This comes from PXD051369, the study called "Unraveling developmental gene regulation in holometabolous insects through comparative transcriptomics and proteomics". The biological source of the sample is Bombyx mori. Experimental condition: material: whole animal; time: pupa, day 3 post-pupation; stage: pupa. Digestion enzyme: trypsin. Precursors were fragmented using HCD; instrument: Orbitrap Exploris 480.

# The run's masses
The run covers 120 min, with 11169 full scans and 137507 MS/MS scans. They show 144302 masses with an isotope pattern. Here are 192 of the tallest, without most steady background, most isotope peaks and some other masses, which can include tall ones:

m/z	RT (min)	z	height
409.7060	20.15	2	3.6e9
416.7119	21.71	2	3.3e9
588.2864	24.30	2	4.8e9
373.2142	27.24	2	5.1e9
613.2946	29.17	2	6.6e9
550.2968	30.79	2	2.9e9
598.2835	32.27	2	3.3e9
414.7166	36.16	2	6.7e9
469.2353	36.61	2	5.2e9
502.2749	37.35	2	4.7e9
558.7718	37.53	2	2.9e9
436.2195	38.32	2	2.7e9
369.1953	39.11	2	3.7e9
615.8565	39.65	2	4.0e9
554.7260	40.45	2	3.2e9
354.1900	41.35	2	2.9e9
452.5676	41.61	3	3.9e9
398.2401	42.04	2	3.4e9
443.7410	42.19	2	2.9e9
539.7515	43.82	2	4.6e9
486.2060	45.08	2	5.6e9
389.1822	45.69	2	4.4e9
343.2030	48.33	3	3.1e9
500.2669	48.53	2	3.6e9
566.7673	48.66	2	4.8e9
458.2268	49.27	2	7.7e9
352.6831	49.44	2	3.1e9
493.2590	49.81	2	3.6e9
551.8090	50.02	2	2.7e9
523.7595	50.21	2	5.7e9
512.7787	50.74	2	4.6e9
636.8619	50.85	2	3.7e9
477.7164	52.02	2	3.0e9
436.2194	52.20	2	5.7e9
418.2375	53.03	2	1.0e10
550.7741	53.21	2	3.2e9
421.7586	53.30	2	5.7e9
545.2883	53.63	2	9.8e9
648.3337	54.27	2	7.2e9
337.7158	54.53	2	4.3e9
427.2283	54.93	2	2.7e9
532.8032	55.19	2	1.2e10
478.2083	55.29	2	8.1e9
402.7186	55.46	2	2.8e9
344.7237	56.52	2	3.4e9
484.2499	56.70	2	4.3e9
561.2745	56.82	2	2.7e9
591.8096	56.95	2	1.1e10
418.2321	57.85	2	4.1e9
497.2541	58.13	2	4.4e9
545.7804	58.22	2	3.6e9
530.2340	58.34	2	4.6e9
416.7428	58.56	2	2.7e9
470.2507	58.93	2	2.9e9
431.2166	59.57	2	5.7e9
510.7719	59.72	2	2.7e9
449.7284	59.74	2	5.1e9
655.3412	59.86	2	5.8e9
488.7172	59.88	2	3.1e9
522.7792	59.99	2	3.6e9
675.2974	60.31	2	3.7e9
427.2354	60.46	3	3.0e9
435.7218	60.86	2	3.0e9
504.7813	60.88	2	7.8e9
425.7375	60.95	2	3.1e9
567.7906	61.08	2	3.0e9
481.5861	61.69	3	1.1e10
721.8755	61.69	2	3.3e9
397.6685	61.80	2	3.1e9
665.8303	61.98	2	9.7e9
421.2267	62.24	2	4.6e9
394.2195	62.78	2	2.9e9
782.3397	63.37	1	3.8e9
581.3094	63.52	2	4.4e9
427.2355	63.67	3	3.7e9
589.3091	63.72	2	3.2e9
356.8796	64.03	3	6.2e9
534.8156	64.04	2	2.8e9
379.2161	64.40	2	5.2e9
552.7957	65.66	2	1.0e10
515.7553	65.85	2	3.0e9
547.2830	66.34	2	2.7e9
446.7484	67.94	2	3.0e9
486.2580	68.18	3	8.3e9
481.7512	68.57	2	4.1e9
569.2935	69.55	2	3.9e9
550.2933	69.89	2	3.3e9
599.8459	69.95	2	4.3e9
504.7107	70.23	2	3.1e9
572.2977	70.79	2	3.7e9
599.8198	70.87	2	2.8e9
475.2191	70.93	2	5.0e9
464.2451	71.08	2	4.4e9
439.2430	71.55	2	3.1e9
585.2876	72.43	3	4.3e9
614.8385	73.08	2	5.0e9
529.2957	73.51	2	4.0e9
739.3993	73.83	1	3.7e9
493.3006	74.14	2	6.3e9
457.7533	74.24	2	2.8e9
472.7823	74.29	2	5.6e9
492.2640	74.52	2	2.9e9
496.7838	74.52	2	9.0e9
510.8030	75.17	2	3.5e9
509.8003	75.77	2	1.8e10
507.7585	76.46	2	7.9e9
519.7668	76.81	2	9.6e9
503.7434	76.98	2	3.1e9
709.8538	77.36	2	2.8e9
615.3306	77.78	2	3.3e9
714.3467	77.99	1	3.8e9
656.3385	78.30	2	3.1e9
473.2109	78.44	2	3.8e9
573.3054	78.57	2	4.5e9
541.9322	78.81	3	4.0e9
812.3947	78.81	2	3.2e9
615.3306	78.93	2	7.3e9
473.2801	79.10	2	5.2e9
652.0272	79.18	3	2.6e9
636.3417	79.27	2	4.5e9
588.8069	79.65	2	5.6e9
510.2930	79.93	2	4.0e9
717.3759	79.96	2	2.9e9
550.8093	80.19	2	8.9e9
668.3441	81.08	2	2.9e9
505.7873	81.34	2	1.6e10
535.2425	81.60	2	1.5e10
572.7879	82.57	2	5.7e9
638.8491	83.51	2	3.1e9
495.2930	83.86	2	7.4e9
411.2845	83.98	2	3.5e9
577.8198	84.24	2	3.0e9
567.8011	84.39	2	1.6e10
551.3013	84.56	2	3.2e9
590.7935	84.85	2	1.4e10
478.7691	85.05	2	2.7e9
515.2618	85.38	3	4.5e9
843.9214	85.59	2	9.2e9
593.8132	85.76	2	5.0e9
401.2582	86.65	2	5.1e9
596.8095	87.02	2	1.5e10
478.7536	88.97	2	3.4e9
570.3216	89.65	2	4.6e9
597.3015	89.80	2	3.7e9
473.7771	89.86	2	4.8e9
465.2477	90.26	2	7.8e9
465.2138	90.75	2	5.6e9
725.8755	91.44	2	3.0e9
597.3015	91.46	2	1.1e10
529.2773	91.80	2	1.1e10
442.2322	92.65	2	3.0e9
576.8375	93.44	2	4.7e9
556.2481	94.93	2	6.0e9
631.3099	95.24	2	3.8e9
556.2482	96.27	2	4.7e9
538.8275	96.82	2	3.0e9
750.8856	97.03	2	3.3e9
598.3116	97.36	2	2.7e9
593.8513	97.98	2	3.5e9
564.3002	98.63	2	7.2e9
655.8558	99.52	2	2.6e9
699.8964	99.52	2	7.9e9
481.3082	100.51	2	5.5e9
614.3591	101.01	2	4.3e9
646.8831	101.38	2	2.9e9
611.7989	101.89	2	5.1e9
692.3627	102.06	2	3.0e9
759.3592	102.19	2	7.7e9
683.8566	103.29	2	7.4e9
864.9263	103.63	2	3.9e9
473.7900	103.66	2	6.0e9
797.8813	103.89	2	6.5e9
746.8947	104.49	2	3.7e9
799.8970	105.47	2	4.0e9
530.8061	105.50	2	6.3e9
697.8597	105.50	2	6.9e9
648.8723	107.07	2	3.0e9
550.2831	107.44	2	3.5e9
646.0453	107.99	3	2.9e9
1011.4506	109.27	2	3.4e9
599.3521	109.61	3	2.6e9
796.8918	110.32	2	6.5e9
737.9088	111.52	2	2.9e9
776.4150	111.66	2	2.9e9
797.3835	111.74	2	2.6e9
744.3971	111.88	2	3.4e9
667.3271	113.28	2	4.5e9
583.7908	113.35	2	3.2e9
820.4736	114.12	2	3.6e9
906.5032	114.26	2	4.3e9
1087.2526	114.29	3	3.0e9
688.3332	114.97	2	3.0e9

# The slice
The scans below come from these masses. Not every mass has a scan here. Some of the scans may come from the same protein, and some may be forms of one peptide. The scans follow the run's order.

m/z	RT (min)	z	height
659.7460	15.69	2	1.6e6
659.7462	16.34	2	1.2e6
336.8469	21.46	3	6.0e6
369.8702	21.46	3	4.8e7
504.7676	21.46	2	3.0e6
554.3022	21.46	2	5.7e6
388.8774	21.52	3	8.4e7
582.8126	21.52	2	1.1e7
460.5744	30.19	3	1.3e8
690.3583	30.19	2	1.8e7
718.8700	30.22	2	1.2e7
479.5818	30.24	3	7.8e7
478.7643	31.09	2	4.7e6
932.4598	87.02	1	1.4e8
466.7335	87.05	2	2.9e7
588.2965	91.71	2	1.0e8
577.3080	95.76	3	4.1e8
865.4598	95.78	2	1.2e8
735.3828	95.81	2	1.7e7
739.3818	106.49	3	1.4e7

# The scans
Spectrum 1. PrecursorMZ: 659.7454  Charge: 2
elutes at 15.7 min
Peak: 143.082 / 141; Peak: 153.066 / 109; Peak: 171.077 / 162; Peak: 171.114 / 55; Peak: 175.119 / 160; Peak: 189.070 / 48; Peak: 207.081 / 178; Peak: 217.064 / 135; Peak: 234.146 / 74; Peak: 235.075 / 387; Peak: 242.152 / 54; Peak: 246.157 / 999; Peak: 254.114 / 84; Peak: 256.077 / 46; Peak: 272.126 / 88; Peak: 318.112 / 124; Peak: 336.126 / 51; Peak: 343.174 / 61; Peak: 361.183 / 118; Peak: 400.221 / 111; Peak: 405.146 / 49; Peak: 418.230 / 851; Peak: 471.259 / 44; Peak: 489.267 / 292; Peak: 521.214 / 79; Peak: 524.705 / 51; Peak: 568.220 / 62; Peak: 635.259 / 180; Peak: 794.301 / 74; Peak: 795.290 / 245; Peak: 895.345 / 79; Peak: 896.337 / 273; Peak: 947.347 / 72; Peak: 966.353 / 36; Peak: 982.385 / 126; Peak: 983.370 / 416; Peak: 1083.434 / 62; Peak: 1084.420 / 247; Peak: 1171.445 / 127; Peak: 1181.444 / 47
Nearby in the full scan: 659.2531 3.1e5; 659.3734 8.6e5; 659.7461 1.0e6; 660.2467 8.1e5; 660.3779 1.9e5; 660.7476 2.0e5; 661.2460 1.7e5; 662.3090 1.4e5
Candidate: M(+15.99)STSTC(+57.02)NC(+57.02)N(+0.98)AR (confidence 0.99)
Source protein: Low molecular mass lipoprotein PBMHP-12 (P09335)
Peak labels: b2-CH4SO (171.077), y1 (175.119), a2 (207.081), b2-H2O (217.064), b2 (235.075), y2 (246.157), b3-CH4SO (272.126), b3-H2O (318.112), b3 (336.126), y3-H2O (343.174), y3 (361.183), b4-H2O (405.146), y4 (521.214), y5 (635.259), y6 (795.290), y7 (896.337), y8 (983.370), y9 (1084.420), y10 (1171.445)

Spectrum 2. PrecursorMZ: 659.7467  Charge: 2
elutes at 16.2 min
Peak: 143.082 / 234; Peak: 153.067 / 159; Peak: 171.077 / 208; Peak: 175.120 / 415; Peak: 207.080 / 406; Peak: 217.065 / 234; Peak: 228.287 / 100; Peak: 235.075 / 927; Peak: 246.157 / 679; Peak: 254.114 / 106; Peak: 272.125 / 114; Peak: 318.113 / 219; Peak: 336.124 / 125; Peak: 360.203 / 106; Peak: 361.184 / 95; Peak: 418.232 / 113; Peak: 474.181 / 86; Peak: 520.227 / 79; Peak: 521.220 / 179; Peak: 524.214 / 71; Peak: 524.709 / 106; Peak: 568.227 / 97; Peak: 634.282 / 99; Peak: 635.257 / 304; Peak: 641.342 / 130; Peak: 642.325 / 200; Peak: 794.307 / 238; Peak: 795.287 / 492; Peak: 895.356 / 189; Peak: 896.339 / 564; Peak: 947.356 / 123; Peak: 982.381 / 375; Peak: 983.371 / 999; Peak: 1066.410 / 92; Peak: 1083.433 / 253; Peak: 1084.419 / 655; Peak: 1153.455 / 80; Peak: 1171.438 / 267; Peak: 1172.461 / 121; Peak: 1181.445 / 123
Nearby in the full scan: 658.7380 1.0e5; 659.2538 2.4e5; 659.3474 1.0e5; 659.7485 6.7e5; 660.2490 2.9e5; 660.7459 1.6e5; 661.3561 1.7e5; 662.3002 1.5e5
Same precursor as scan 1. Recurring here: that scan's y3, y4, y5, y6, y7, y8, y9 and y10.
Candidate: M(+15.99)STSTC(+57.02)NC(+57.02)N(+0.98)AR (confidence 0.95)
Source protein: Low molecular mass lipoprotein PBMHP-12 (P09335)
Peak labels: b2-CH4SO (171.077), y1 (175.120), a2 (207.080), b2-H2O (217.065), b2 (235.075), y2 (246.157), b3-CH4SO (272.125), b3-H2O (318.113), b3 (336.124), y3 (361.184), y4 (521.220), y5 (635.257), y6 (795.287), y7 (896.339), y8 (983.371), y9-H2O (1066.410), y9 (1084.419), y10 (1171.438)

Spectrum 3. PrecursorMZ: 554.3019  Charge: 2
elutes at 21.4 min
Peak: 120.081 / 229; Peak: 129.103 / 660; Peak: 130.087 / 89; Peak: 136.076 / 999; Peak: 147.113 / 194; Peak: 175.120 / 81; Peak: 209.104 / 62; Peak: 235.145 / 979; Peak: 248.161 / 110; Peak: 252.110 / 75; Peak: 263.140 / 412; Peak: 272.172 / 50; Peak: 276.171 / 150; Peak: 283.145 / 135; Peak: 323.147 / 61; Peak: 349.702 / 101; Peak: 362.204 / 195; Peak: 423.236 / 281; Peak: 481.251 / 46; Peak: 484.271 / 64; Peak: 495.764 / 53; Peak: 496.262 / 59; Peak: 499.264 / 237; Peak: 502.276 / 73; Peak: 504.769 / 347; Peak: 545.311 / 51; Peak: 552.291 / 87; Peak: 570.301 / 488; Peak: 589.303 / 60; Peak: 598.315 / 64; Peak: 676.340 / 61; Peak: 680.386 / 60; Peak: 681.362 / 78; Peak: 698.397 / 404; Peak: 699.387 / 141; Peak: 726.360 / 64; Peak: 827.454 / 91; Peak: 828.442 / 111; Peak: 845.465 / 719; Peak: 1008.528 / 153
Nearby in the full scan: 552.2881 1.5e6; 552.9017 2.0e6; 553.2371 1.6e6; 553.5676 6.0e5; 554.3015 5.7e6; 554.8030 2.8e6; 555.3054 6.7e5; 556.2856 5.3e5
Candidate: VYFKAHNTK (confidence 0.99)
Source protein: Low molecular mass lipoprotein PBMHP-12 (P09335)
Peak labels: Imm-F (120.081), y1-H2O (129.103), y1-NH3 (130.087), Imm-Y (136.076), y1 (147.113), internal AH (209.104), a2 (235.145), y2 (248.161), internal HN (252.110), b2 (263.140), internal FK (276.171), internal AHN (323.147), y6 2+ (349.702), y3 (362.204), y7 2+ (423.236), b8 2+ (481.251), internal FKAH (484.271), y8-H2O 2+ (495.764), y8-H2O 2+ isotope (496.262), y4 (499.264), y8 2+ (504.769), y5-H2O (552.291), y5 (570.301), y6-H2O (680.386), y6 (698.397), y7-H2O (827.454), y7-NH3 (828.442), y7 (845.465), y8 (1008.528)

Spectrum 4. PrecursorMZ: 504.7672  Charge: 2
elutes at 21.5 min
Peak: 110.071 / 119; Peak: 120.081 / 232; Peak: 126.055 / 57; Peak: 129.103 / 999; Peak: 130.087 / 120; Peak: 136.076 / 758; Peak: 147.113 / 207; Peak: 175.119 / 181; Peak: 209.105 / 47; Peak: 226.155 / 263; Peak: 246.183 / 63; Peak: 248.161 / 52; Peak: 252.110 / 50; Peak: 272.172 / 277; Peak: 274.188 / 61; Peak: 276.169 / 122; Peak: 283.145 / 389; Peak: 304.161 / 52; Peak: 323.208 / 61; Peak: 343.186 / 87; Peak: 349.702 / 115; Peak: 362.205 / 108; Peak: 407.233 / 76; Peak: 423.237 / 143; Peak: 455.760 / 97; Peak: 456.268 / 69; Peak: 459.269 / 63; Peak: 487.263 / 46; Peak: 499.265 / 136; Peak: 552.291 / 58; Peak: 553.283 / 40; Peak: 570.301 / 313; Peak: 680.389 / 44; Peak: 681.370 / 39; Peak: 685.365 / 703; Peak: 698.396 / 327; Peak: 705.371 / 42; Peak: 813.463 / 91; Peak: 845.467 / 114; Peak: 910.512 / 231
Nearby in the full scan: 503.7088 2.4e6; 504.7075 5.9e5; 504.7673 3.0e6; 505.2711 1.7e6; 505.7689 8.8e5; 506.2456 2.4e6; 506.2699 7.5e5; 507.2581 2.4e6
Compared with scan 3, this peptide measures about 99.07 Da lighter. The two peak together, so the shorter may have broken off the longer in the ion source. The peaks in common include that scan's y2, y3, y4, y5, y6, y6 2+, y7 and y7 2+.
Candidate: YFKAHNTK (confidence 0.99)
Source protein: Low molecular mass lipoprotein PBMHP-12 (P09335)
Peak labels: Imm-H (110.071), Imm-F (120.081), y1-H2O (129.103), y1-NH3 (130.087), Imm-Y (136.076), y1 (147.113), internal AH (209.105), y2 (248.161), internal HN (252.110), internal FK (276.169), a2 (283.145), y6 2+ (349.702), y3 (362.205), y7 2+ (423.237), y4 (499.265), y5-H2O (552.291), y5 (570.301), y6-H2O (680.389), y6-NH3 (681.370), y6 (698.396), y7 (845.467)

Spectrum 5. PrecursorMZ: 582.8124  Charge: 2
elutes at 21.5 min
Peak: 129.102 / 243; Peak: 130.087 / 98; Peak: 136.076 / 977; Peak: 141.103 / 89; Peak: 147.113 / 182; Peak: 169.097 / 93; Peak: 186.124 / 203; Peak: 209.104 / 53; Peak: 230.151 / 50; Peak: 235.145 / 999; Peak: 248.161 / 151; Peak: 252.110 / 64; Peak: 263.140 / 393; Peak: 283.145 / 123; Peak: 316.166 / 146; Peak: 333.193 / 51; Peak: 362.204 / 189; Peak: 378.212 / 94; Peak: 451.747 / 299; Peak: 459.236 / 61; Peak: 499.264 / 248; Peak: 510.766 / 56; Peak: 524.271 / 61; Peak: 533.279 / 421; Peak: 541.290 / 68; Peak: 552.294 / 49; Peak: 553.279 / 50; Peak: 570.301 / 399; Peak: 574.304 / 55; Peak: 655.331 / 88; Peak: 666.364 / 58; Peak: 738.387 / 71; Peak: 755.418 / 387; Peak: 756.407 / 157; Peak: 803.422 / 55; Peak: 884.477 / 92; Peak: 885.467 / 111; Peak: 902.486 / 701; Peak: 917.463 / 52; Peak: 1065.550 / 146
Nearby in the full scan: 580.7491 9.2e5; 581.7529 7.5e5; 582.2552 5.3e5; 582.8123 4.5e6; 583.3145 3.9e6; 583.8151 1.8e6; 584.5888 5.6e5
Against scan 3, the neutral mass is about 57.02 Da heavier. The peaks in common include that scan's b2, y1, y2, y3, y4 and y5. Moved by the same mass, divided by the ion's charge: scan 3's y6 to 755.418, y6 2+ to 378.212, y7 to 902.486, y7 2+ to 451.747, y8 to 1065.550.
Candidate: VYFK(+57.02)AHNTK (confidence 0.90)
Source protein: Low molecular mass lipoprotein PBMHP-12 (P09335)
Peak labels: y1-H2O (129.102), y1-NH3 (130.087), Imm-Y (136.076), y1 (147.113), internal AH (209.104), y2-H2O (230.151), a2 (235.145), y2 (248.161), internal HN (252.110), b2 (263.140), internal FK(+57.02) (333.193), y3 (362.204), y6 2+ (378.212), y7 2+ (451.747), b7 2+ (459.236), y4 (499.264), y8-H2O 2+ (524.271), y8 2+ (533.279), internal FK(+57.02)AH (541.290), y5-H2O (552.294), y5-NH3 (553.279), y5 (570.301), precursor-NH3 2+ (574.304), b5 (666.364), y6-NH3 (738.387), y6 (755.418), b6 (803.422), y7-H2O (884.477), y7-NH3 (885.467), y7 (902.486), b7 (917.463), y8 (1065.550)

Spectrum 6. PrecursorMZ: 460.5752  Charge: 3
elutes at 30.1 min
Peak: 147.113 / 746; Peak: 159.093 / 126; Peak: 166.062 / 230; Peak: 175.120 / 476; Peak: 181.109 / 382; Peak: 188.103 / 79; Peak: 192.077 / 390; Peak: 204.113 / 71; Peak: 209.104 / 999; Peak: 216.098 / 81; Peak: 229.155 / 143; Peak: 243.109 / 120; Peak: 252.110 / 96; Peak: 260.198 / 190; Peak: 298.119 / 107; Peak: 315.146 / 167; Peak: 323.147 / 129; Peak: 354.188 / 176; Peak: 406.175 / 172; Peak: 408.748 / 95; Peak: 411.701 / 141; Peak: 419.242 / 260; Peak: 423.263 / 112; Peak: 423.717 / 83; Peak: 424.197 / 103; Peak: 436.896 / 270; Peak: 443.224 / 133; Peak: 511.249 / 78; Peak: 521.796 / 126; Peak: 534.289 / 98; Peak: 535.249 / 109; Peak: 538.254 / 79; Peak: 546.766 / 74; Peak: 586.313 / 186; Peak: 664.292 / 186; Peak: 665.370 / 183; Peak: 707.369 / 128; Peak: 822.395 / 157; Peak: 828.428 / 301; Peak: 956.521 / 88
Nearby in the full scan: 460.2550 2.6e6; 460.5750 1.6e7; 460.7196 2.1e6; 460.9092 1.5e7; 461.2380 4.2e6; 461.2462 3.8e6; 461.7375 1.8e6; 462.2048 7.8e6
Candidate: AHNTKYNQYLK (confidence 0.99)
Source protein: Low molecular mass lipoprotein PBMHP-12 (P09335)
Peak labels: y1 (147.113), a2 (181.109), internal NT-CO (188.103), b2 (209.104), internal NT (216.098), internal NQ (243.109), internal HN (252.110), y2 (260.198), b3 (323.147), internal YNQ (406.175), y3 (423.263), b4 (424.197), y10 3+ (436.896), y4-NH3 (534.289), y9 2+ (586.313), y5 (665.370), y6 (828.428), y7 (956.521)

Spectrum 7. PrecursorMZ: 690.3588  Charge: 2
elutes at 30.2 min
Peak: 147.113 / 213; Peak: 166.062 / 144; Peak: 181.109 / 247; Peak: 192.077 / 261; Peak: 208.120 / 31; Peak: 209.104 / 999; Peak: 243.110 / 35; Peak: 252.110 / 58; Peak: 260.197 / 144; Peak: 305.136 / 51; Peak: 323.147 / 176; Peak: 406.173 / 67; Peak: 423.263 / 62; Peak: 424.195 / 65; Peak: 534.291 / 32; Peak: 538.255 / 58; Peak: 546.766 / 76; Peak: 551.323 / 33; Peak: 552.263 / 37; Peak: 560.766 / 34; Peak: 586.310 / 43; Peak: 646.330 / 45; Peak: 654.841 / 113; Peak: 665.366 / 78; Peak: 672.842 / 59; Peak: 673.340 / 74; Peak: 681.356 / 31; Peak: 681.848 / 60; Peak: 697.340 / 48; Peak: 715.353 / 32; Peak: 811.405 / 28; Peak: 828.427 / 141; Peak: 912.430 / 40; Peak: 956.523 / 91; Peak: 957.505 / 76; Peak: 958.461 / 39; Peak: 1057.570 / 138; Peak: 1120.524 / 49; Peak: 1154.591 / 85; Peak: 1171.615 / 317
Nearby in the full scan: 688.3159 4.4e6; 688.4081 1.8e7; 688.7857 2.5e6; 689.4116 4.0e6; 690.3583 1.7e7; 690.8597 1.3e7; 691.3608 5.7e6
Same neutral mass as scan 6, in a different charge state and at about the same time. Recurring here: that scan's b4, y1, y2, y3, y5, y6, y7 and y9 2+.
Candidate: AHNTKYNQYLK (confidence 0.99)
Source protein: Low molecular mass lipoprotein PBMHP-12 (P09335)
Peak labels: y1 (147.113), a2 (181.109), b2 (209.104), internal NQ (243.110), internal HN (252.110), y2 (260.197), b3-H2O (305.136), b3 (323.147), internal YNQ (406.173), y3 (423.263), b4 (424.195), y4-NH3 (534.291), y4 (551.323), b9 2+ (560.766), y9 2+ (586.310), y10-NH3 2+ (646.330), y10 2+ (654.841), y5 (665.366), precursor-H2O 2+ (681.356), precursor-NH3 2+ (681.848), b6-H2O (697.340), b6 (715.353), y6-NH3 (811.405), y6 (828.427), y7 (956.523), y8 (1057.570), b9 (1120.524), y9-NH3 (1154.591), y9 (1171.615)

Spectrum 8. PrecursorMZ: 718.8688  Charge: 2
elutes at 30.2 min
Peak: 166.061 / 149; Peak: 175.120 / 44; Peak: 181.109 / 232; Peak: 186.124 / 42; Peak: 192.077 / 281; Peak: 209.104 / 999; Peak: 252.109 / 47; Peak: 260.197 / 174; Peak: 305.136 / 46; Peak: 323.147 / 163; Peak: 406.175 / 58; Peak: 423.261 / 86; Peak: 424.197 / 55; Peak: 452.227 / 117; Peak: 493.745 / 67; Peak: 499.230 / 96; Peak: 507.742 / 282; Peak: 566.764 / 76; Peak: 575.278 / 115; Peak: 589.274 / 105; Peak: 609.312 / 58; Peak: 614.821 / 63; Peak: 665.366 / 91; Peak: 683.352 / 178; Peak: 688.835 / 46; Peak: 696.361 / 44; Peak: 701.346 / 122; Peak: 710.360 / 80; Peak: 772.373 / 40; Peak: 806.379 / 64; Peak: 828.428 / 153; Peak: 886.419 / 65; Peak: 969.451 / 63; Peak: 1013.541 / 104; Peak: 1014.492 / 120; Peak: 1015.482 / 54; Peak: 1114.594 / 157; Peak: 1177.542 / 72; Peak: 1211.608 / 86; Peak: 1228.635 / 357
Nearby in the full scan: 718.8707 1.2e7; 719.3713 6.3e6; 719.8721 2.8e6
Relative to scan 6, the neutral mass is about 57.02 Da heavier. Shared peaks include that scan's b2, b3, b4, y2, y3, y5 and y6. Shifted by that mass, divided by the ion's charge: scan 6's y7 to 1013.541, y9 2+ to 614.821.
Candidate: AHNTK(+57.02)YNQYLK (confidence 0.90)
Source protein: Low molecular mass lipoprotein PBMHP-12 (P09335)
Peak labels: a2 (181.109), b2 (209.104), internal HN (252.109), y2 (260.197), b3-H2O (305.136), b3 (323.147), internal YNQ (406.175), y3 (423.261), b4 (424.197), b8-NH3 2+ (499.230), b8 2+ (507.742), b9 2+ (589.274), b5 (609.312), y9 2+ (614.821), y5 (665.366), y10 2+ (683.352), precursor-NH3 2+ (710.360), b6 (772.373), y6 (828.428), b7 (886.419), y7 (1013.541), y8 (1114.594), b9 (1177.542), y9-NH3 (1211.608), y9 (1228.635)

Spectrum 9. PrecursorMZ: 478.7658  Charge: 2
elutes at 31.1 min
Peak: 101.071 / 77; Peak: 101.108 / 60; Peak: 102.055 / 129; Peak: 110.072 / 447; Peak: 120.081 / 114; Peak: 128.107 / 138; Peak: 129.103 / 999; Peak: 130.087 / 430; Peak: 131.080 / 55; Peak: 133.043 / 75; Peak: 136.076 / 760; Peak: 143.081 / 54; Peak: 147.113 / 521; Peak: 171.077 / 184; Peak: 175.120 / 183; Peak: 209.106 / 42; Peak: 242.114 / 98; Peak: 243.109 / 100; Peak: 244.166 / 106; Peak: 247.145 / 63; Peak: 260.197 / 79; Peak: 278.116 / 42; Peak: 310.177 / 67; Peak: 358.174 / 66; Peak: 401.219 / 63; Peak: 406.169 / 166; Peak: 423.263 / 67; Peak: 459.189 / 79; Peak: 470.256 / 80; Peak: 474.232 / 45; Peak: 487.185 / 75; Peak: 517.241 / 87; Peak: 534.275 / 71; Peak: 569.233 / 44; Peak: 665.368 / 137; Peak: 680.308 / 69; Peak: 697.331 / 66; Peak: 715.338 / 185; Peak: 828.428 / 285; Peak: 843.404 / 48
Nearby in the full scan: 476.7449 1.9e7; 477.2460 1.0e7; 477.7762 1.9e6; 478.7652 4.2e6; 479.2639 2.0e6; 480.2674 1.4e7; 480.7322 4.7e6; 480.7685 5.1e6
Compared with scan 7, the neutral mass is about 423.19 Da lighter. The peaks in common include scan 7's y1, y2, y3, y5 and y6. Moved by the same mass: scan 7's b9 to 697.331 (b5 here).
Candidate: KYNQYLK (confidence 0.90) or TFREYIK (confidence 0.10)
Another sequence also explains some of the peaks.
Source protein: Low molecular mass lipoprotein PBMHP-12 (P09335) (or a close relative)
Peak labels under the best match: Imm-Q (101.071), a1 (101.108), y1-H2O (129.103), y1-NH3 (130.087), Imm-Y (136.076), y1 (147.113), internal NQ (243.109), y2 (260.197), internal YN (278.116), y3 (423.263), precursor-NH3 2+ (470.256), b4-NH3 (517.241), b4 (534.275), internal YNQY (569.233), y5 (665.368), b5-NH3 (680.308), b5 (697.331), y6 (828.428)

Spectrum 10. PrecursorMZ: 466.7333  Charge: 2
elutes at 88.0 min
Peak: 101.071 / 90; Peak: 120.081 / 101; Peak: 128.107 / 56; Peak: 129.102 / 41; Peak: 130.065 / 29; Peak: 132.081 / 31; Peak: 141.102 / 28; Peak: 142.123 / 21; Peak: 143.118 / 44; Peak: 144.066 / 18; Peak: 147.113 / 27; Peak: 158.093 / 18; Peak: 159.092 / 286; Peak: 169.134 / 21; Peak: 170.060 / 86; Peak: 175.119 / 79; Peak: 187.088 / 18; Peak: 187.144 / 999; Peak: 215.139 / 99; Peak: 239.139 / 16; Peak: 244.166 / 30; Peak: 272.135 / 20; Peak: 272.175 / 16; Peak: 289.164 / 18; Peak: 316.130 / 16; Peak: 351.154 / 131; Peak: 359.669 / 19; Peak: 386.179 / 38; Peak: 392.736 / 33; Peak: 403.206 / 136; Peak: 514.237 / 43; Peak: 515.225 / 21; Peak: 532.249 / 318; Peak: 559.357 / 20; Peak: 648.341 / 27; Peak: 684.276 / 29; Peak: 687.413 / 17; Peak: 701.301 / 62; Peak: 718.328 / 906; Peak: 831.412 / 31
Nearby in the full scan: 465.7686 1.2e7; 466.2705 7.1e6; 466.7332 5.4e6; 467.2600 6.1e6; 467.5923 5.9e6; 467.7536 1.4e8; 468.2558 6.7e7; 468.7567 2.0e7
Candidate: TLWENNR (confidence 0.99)
Source protein: Low molecular mass lipoprotein PBMHP-12 (P09335) (or a close relative)
Peak labels: y1-NH3 (158.093), Imm-W (159.092), y1 (175.119), a2 (187.144), b2 (215.139), y2-NH3 (272.135), y2 (289.164), internal WE (316.130), y5-NH3 2+ (351.154), y5 2+ (359.669), y3-NH3 (386.179), y3 (403.206), y4-H2O (514.237), y4-NH3 (515.225), y4 (532.249), y5-NH3 (701.301), y5 (718.328), y6 (831.412)

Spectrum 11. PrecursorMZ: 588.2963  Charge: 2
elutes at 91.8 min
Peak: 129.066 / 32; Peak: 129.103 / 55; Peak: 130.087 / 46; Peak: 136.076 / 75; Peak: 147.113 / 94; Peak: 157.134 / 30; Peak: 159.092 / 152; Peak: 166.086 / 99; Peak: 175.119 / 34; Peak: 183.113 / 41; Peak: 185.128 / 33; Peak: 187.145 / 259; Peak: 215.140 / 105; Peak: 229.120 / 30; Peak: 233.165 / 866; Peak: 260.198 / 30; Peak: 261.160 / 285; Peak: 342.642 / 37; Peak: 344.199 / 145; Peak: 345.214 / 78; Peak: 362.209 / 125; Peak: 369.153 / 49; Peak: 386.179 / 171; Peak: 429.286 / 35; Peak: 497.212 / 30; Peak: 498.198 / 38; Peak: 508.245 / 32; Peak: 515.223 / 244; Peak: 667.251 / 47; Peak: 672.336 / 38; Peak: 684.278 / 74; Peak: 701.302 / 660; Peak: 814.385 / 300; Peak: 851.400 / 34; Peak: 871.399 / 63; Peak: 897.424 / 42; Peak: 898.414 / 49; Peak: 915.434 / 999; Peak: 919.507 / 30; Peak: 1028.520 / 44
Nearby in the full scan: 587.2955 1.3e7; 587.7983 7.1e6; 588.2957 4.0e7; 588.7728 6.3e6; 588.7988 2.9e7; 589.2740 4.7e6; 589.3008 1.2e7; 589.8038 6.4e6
Candidate: FITLWEN(-17.03)NR (confidence 0.35) or FITLWENN(-17.03)R (confidence 0.35)
Too few site-determining ions to place the modification firmly.
Source protein: Low molecular mass lipoprotein PBMHP-12 (P09335) (or a close relative), if the peptide is right
Peak labels under the best match: Imm-W (159.092), y1 (175.119), internal IT-CO (187.145), internal IT (215.140), a2 (233.165), b2 (261.160), y5-NH3 2+ (342.642), b3-H2O (344.199), b3 (362.209), y3-NH3 (369.153), y3 (386.179), y4-H2O (497.212), y4-NH3 (498.198), y4 (515.223), y5-NH3 (684.278), y5 (701.302), y6 (814.385), y7-H2O (897.424), y7-NH3 (898.414), y7 (915.434), y8 (1028.520)

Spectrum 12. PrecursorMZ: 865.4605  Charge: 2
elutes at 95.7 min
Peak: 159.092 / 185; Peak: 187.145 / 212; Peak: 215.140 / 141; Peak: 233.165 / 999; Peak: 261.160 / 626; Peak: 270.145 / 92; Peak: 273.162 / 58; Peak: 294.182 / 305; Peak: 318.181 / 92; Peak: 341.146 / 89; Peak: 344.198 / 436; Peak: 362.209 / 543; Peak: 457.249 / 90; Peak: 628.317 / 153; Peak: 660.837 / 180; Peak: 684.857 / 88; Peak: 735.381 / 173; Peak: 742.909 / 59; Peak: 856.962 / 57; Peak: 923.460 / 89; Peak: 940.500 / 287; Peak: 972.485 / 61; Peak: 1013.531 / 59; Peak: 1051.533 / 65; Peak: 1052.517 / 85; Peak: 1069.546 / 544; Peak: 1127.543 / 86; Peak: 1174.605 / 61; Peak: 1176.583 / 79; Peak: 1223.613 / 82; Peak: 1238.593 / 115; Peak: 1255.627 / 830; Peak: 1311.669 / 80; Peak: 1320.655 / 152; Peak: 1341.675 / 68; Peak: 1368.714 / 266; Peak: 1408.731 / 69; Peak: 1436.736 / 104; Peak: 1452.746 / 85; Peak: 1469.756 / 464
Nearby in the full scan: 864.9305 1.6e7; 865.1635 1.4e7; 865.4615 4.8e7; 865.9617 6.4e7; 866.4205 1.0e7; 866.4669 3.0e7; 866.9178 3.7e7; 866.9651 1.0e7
Candidate: FITLWENNRVYFK (confidence 0.99)
Source protein: Low molecular mass lipoprotein PBMHP-12 (P09335) (or a close relative)
Peak labels: Imm-W (159.092), internal IT-CO (187.145), internal IT (215.140), a2 (233.165), b2 (261.160), y2 (294.182), b3-H2O (344.198), b3 (362.209), y3 (457.249), y9 2+ (628.317), y10 2+ (684.857), y11 2+ (735.381), y7 (940.500), y8-H2O (1051.533), y8-NH3 (1052.517), y8 (1069.546), b9 (1174.605), y9-NH3 (1238.593), y9 (1255.627), y10 (1368.714), b11 (1436.736), y11 (1469.756)

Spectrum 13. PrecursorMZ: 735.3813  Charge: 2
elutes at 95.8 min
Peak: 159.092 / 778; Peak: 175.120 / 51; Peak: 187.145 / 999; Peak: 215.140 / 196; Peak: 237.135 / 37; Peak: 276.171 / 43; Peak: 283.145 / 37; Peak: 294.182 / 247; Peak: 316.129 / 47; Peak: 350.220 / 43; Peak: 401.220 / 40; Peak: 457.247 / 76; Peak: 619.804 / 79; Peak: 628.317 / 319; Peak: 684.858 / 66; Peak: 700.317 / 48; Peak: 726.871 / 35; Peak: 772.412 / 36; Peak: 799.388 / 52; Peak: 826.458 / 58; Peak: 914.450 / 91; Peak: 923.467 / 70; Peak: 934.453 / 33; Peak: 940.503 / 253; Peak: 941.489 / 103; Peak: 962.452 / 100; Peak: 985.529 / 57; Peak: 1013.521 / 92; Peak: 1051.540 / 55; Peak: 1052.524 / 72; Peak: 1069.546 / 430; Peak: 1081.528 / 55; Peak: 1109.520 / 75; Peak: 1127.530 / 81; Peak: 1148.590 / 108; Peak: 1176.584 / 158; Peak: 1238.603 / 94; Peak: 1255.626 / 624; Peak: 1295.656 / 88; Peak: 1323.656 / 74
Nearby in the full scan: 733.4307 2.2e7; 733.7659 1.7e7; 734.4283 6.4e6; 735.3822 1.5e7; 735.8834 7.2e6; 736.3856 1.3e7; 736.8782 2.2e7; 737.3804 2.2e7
Against scan 12, the neutral mass is about 260.16 Da lighter. The two peak together, so the shorter may have broken off the longer in the ion source. The peaks in common include that scan's y2, y3, y7, y8, y9, y9 2+ and y10 2+. Shifted by that mass: scan 12's b9 to 914.450 (b7 here), b11 to 1176.584 (b9 here).
Candidate: TLWENNRVYFK (confidence 0.99)
Source protein: Low molecular mass lipoprotein PBMHP-12 (P09335) (or a close relative)
Peak labels: Imm-W (159.092), a2 (187.145), b2 (215.140), y2-H2O (276.171), y2 (294.182), internal WE (316.129), b3 (401.220), y3 (457.247), y9-NH3 2+ (619.804), y9 2+ (628.317), y10 2+ (684.858), precursor-NH3 2+ (726.871), y6 (826.458), b7 (914.450), y7 (940.503), a8 (985.529), b8 (1013.521), y8-H2O (1051.540), y8-NH3 (1052.524), y8 (1069.546), a9 (1148.590), b9 (1176.584), y9-NH3 (1238.603), y9 (1255.626), a10 (1295.656), b10 (1323.656)

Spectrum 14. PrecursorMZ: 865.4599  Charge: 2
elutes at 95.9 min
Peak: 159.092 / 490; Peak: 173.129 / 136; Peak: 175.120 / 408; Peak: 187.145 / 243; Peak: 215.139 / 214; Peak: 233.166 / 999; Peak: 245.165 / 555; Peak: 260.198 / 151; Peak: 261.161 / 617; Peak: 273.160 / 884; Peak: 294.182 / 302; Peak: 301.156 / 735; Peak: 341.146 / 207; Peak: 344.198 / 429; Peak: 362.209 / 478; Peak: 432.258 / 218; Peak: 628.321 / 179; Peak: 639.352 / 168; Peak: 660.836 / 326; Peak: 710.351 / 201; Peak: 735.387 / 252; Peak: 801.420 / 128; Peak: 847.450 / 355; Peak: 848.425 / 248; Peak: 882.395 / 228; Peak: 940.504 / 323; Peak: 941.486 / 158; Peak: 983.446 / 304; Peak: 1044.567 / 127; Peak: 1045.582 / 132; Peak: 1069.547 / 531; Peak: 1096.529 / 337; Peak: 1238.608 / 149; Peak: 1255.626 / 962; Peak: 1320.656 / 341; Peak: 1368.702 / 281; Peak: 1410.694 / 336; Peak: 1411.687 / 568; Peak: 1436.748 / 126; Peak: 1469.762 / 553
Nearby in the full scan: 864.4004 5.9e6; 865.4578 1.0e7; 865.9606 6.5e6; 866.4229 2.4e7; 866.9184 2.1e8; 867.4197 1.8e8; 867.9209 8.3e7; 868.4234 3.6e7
The same precursor as scan 12 and at about the same time. The peaks in common include scan 12's y2, y7, y8, y9, y9 2+, y10, y11 and y11 2+.
Candidate: FITLWENNRVYFK (confidence 0.99)
Source protein: Low molecular mass lipoprotein PBMHP-12 (P09335) (or a close relative)
Peak labels: Imm-W (159.092), internal IT-CO (187.145), internal IT (215.139), a2 (233.166), b2 (261.161), y2 (294.182), b3-H2O (344.198), b3 (362.209), y9 2+ (628.321), y11 2+ (735.387), y7 (940.504), y8 (1069.547), y9-NH3 (1238.608), y9 (1255.626), y10 (1368.702), b11 (1436.748), y11 (1469.762)

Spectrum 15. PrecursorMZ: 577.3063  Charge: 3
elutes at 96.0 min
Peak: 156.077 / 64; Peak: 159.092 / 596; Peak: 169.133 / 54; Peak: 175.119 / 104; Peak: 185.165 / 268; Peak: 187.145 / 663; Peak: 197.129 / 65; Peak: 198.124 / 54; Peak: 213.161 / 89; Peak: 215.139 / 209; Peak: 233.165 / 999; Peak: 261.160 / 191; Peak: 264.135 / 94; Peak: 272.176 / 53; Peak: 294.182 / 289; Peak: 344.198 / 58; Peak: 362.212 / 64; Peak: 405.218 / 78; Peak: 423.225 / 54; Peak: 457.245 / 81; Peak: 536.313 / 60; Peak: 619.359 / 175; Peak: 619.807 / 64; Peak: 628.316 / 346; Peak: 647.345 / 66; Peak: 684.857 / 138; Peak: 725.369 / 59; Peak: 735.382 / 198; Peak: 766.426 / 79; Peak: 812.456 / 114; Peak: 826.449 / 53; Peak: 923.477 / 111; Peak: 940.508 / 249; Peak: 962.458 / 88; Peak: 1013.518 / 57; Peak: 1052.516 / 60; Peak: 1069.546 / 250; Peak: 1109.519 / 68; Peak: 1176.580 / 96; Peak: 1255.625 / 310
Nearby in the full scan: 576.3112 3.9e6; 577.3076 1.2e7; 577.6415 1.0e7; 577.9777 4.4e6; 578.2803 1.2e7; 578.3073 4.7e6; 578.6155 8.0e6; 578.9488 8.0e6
Same neutral mass as scan 14, in a different charge state and at about the same time. The peaks in common include scan 14's b2, b3, y2, y7, y8, y9, y9 2+ and y11 2+.
Candidate: FITLWENNRVYFK (confidence 0.99)
Source protein: Low molecular mass lipoprotein PBMHP-12 (P09335) (or a close relative)
Peak labels: Imm-W (159.092), internal IT-CO (187.145), internal IT-H2O (197.129), internal IT (215.139), a2 (233.165), b2 (261.160), y2 (294.182), b3-H2O (344.198), b3 (362.212), y6-NH3 2+ (405.218), y3 (457.245), y9-NH3 2+ (619.807), y9 2+ (628.316), y10 2+ (684.857), y11 2+ (735.382), y7-NH3 (923.477), y7 (940.508), y8-NH3 (1052.516), y8 (1069.546), y9 (1255.625)

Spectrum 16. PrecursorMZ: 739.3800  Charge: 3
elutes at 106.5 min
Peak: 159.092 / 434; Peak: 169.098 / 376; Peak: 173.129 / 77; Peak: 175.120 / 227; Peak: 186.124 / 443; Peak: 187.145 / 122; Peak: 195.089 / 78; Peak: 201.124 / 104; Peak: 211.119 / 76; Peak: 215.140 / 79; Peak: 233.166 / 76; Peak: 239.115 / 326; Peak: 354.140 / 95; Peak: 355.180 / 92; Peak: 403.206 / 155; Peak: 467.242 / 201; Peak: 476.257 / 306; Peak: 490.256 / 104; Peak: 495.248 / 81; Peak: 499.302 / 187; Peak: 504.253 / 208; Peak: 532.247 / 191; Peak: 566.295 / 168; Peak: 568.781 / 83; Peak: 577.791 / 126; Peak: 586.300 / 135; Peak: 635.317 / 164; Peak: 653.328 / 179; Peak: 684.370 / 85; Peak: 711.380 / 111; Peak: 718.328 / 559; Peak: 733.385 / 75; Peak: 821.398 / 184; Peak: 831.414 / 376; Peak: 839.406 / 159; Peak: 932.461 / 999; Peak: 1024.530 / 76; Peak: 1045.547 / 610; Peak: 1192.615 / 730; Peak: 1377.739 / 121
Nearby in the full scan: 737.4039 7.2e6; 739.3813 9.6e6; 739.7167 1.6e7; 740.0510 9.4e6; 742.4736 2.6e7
Compared with scan 10, the neutral mass is about 1283.67 Da heavier. Shared peaks include scan 10's y1, y3, y4, y5 and y6.
Candidate: HTDLVSWK(+57.02)FITLWENNR (confidence 0.90)
Source protein: Low molecular mass lipoprotein PBMHP-12 (P09335)
Peak labels: Imm-W (159.092), y1 (175.120), internal IT-CO (187.145), a2 (211.119), internal IT (215.140), b2 (239.115), b3 (354.140), y3 (403.206), b8-NH3 2+ (504.253), y4 (532.247), b5 (566.295), b9-NH3 2+ (577.791), b9 2+ (586.300), b6-H2O (635.317), b6 (653.328), y5 (718.328), precursor-H2O 3+ (733.385), b7-H2O (821.398), y6 (831.414), b7 (839.406), y7 (932.461), b8 (1024.530), y8 (1045.547), y9 (1192.615), y10 (1377.739)

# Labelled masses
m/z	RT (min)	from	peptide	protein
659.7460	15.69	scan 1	M(+15.99)STSTC(+57.02)NC(+57.02)N(+0.98)AR	Low molecular mass lipoprotein PBMHP-12 (P09335)
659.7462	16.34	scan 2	M(+15.99)STSTC(+57.02)NC(+57.02)N(+0.98)AR	Low molecular mass lipoprotein PBMHP-12 (P09335)
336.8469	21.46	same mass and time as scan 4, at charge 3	YFKAHNTK	Low molecular mass lipoprotein PBMHP-12 (P09335)
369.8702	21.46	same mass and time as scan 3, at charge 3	VYFKAHNTK	Low molecular mass lipoprotein PBMHP-12 (P09335)
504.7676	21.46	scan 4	YFKAHNTK	Low molecular mass lipoprotein PBMHP-12 (P09335)
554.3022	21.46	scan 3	VYFKAHNTK	Low molecular mass lipoprotein PBMHP-12 (P09335)
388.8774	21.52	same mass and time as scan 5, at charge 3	VYFK(+57.02)AHNTK	Low molecular mass lipoprotein PBMHP-12 (P09335)
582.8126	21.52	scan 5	VYFK(+57.02)AHNTK	Low molecular mass lipoprotein PBMHP-12 (P09335)
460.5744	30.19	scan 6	AHNTKYNQYLK	Low molecular mass lipoprotein PBMHP-12 (P09335)
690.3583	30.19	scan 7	AHNTKYNQYLK	Low molecular mass lipoprotein PBMHP-12 (P09335)
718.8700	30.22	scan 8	AHNTK(+57.02)YNQYLK	Low molecular mass lipoprotein PBMHP-12 (P09335)
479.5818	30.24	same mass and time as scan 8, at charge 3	AHNTK(+57.02)YNQYLK	Low molecular mass lipoprotein PBMHP-12 (P09335)
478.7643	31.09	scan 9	KYNQYLK	Low molecular mass lipoprotein PBMHP-12 (P09335) (or a close relative)
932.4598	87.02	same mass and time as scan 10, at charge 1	TLWENNR	Low molecular mass lipoprotein PBMHP-12 (P09335) (or a close relative)
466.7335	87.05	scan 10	TLWENNR	Low molecular mass lipoprotein PBMHP-12 (P09335) (or a close relative)
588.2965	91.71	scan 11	FITLWEN(-17.03)NR (only a guess)	Low molecular mass lipoprotein PBMHP-12 (P09335) (or a close relative), if the peptide is right
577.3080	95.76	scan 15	FITLWENNRVYFK	Low molecular mass lipoprotein PBMHP-12 (P09335) (or a close relative)
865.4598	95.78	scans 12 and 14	FITLWENNRVYFK	Low molecular mass lipoprotein PBMHP-12 (P09335) (or a close relative)
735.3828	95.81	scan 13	TLWENNRVYFK	Low molecular mass lipoprotein PBMHP-12 (P09335) (or a close relative)
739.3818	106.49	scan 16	HTDLVSWK(+57.02)FITLWENNR	Low molecular mass lipoprotein PBMHP-12 (P09335)

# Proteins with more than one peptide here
- Scans 1, 2, 3, 4, 5, 6, 7, 8, 9, 10, 12, 13, 14, 15 and 16: 9 peptides of Low molecular mass lipoprotein PBMHP-12 (P09335). These scans cover residues 146-188 of its 264 residues. 4 of the peptides could also come from a close relative. Scan 11 may belong here too.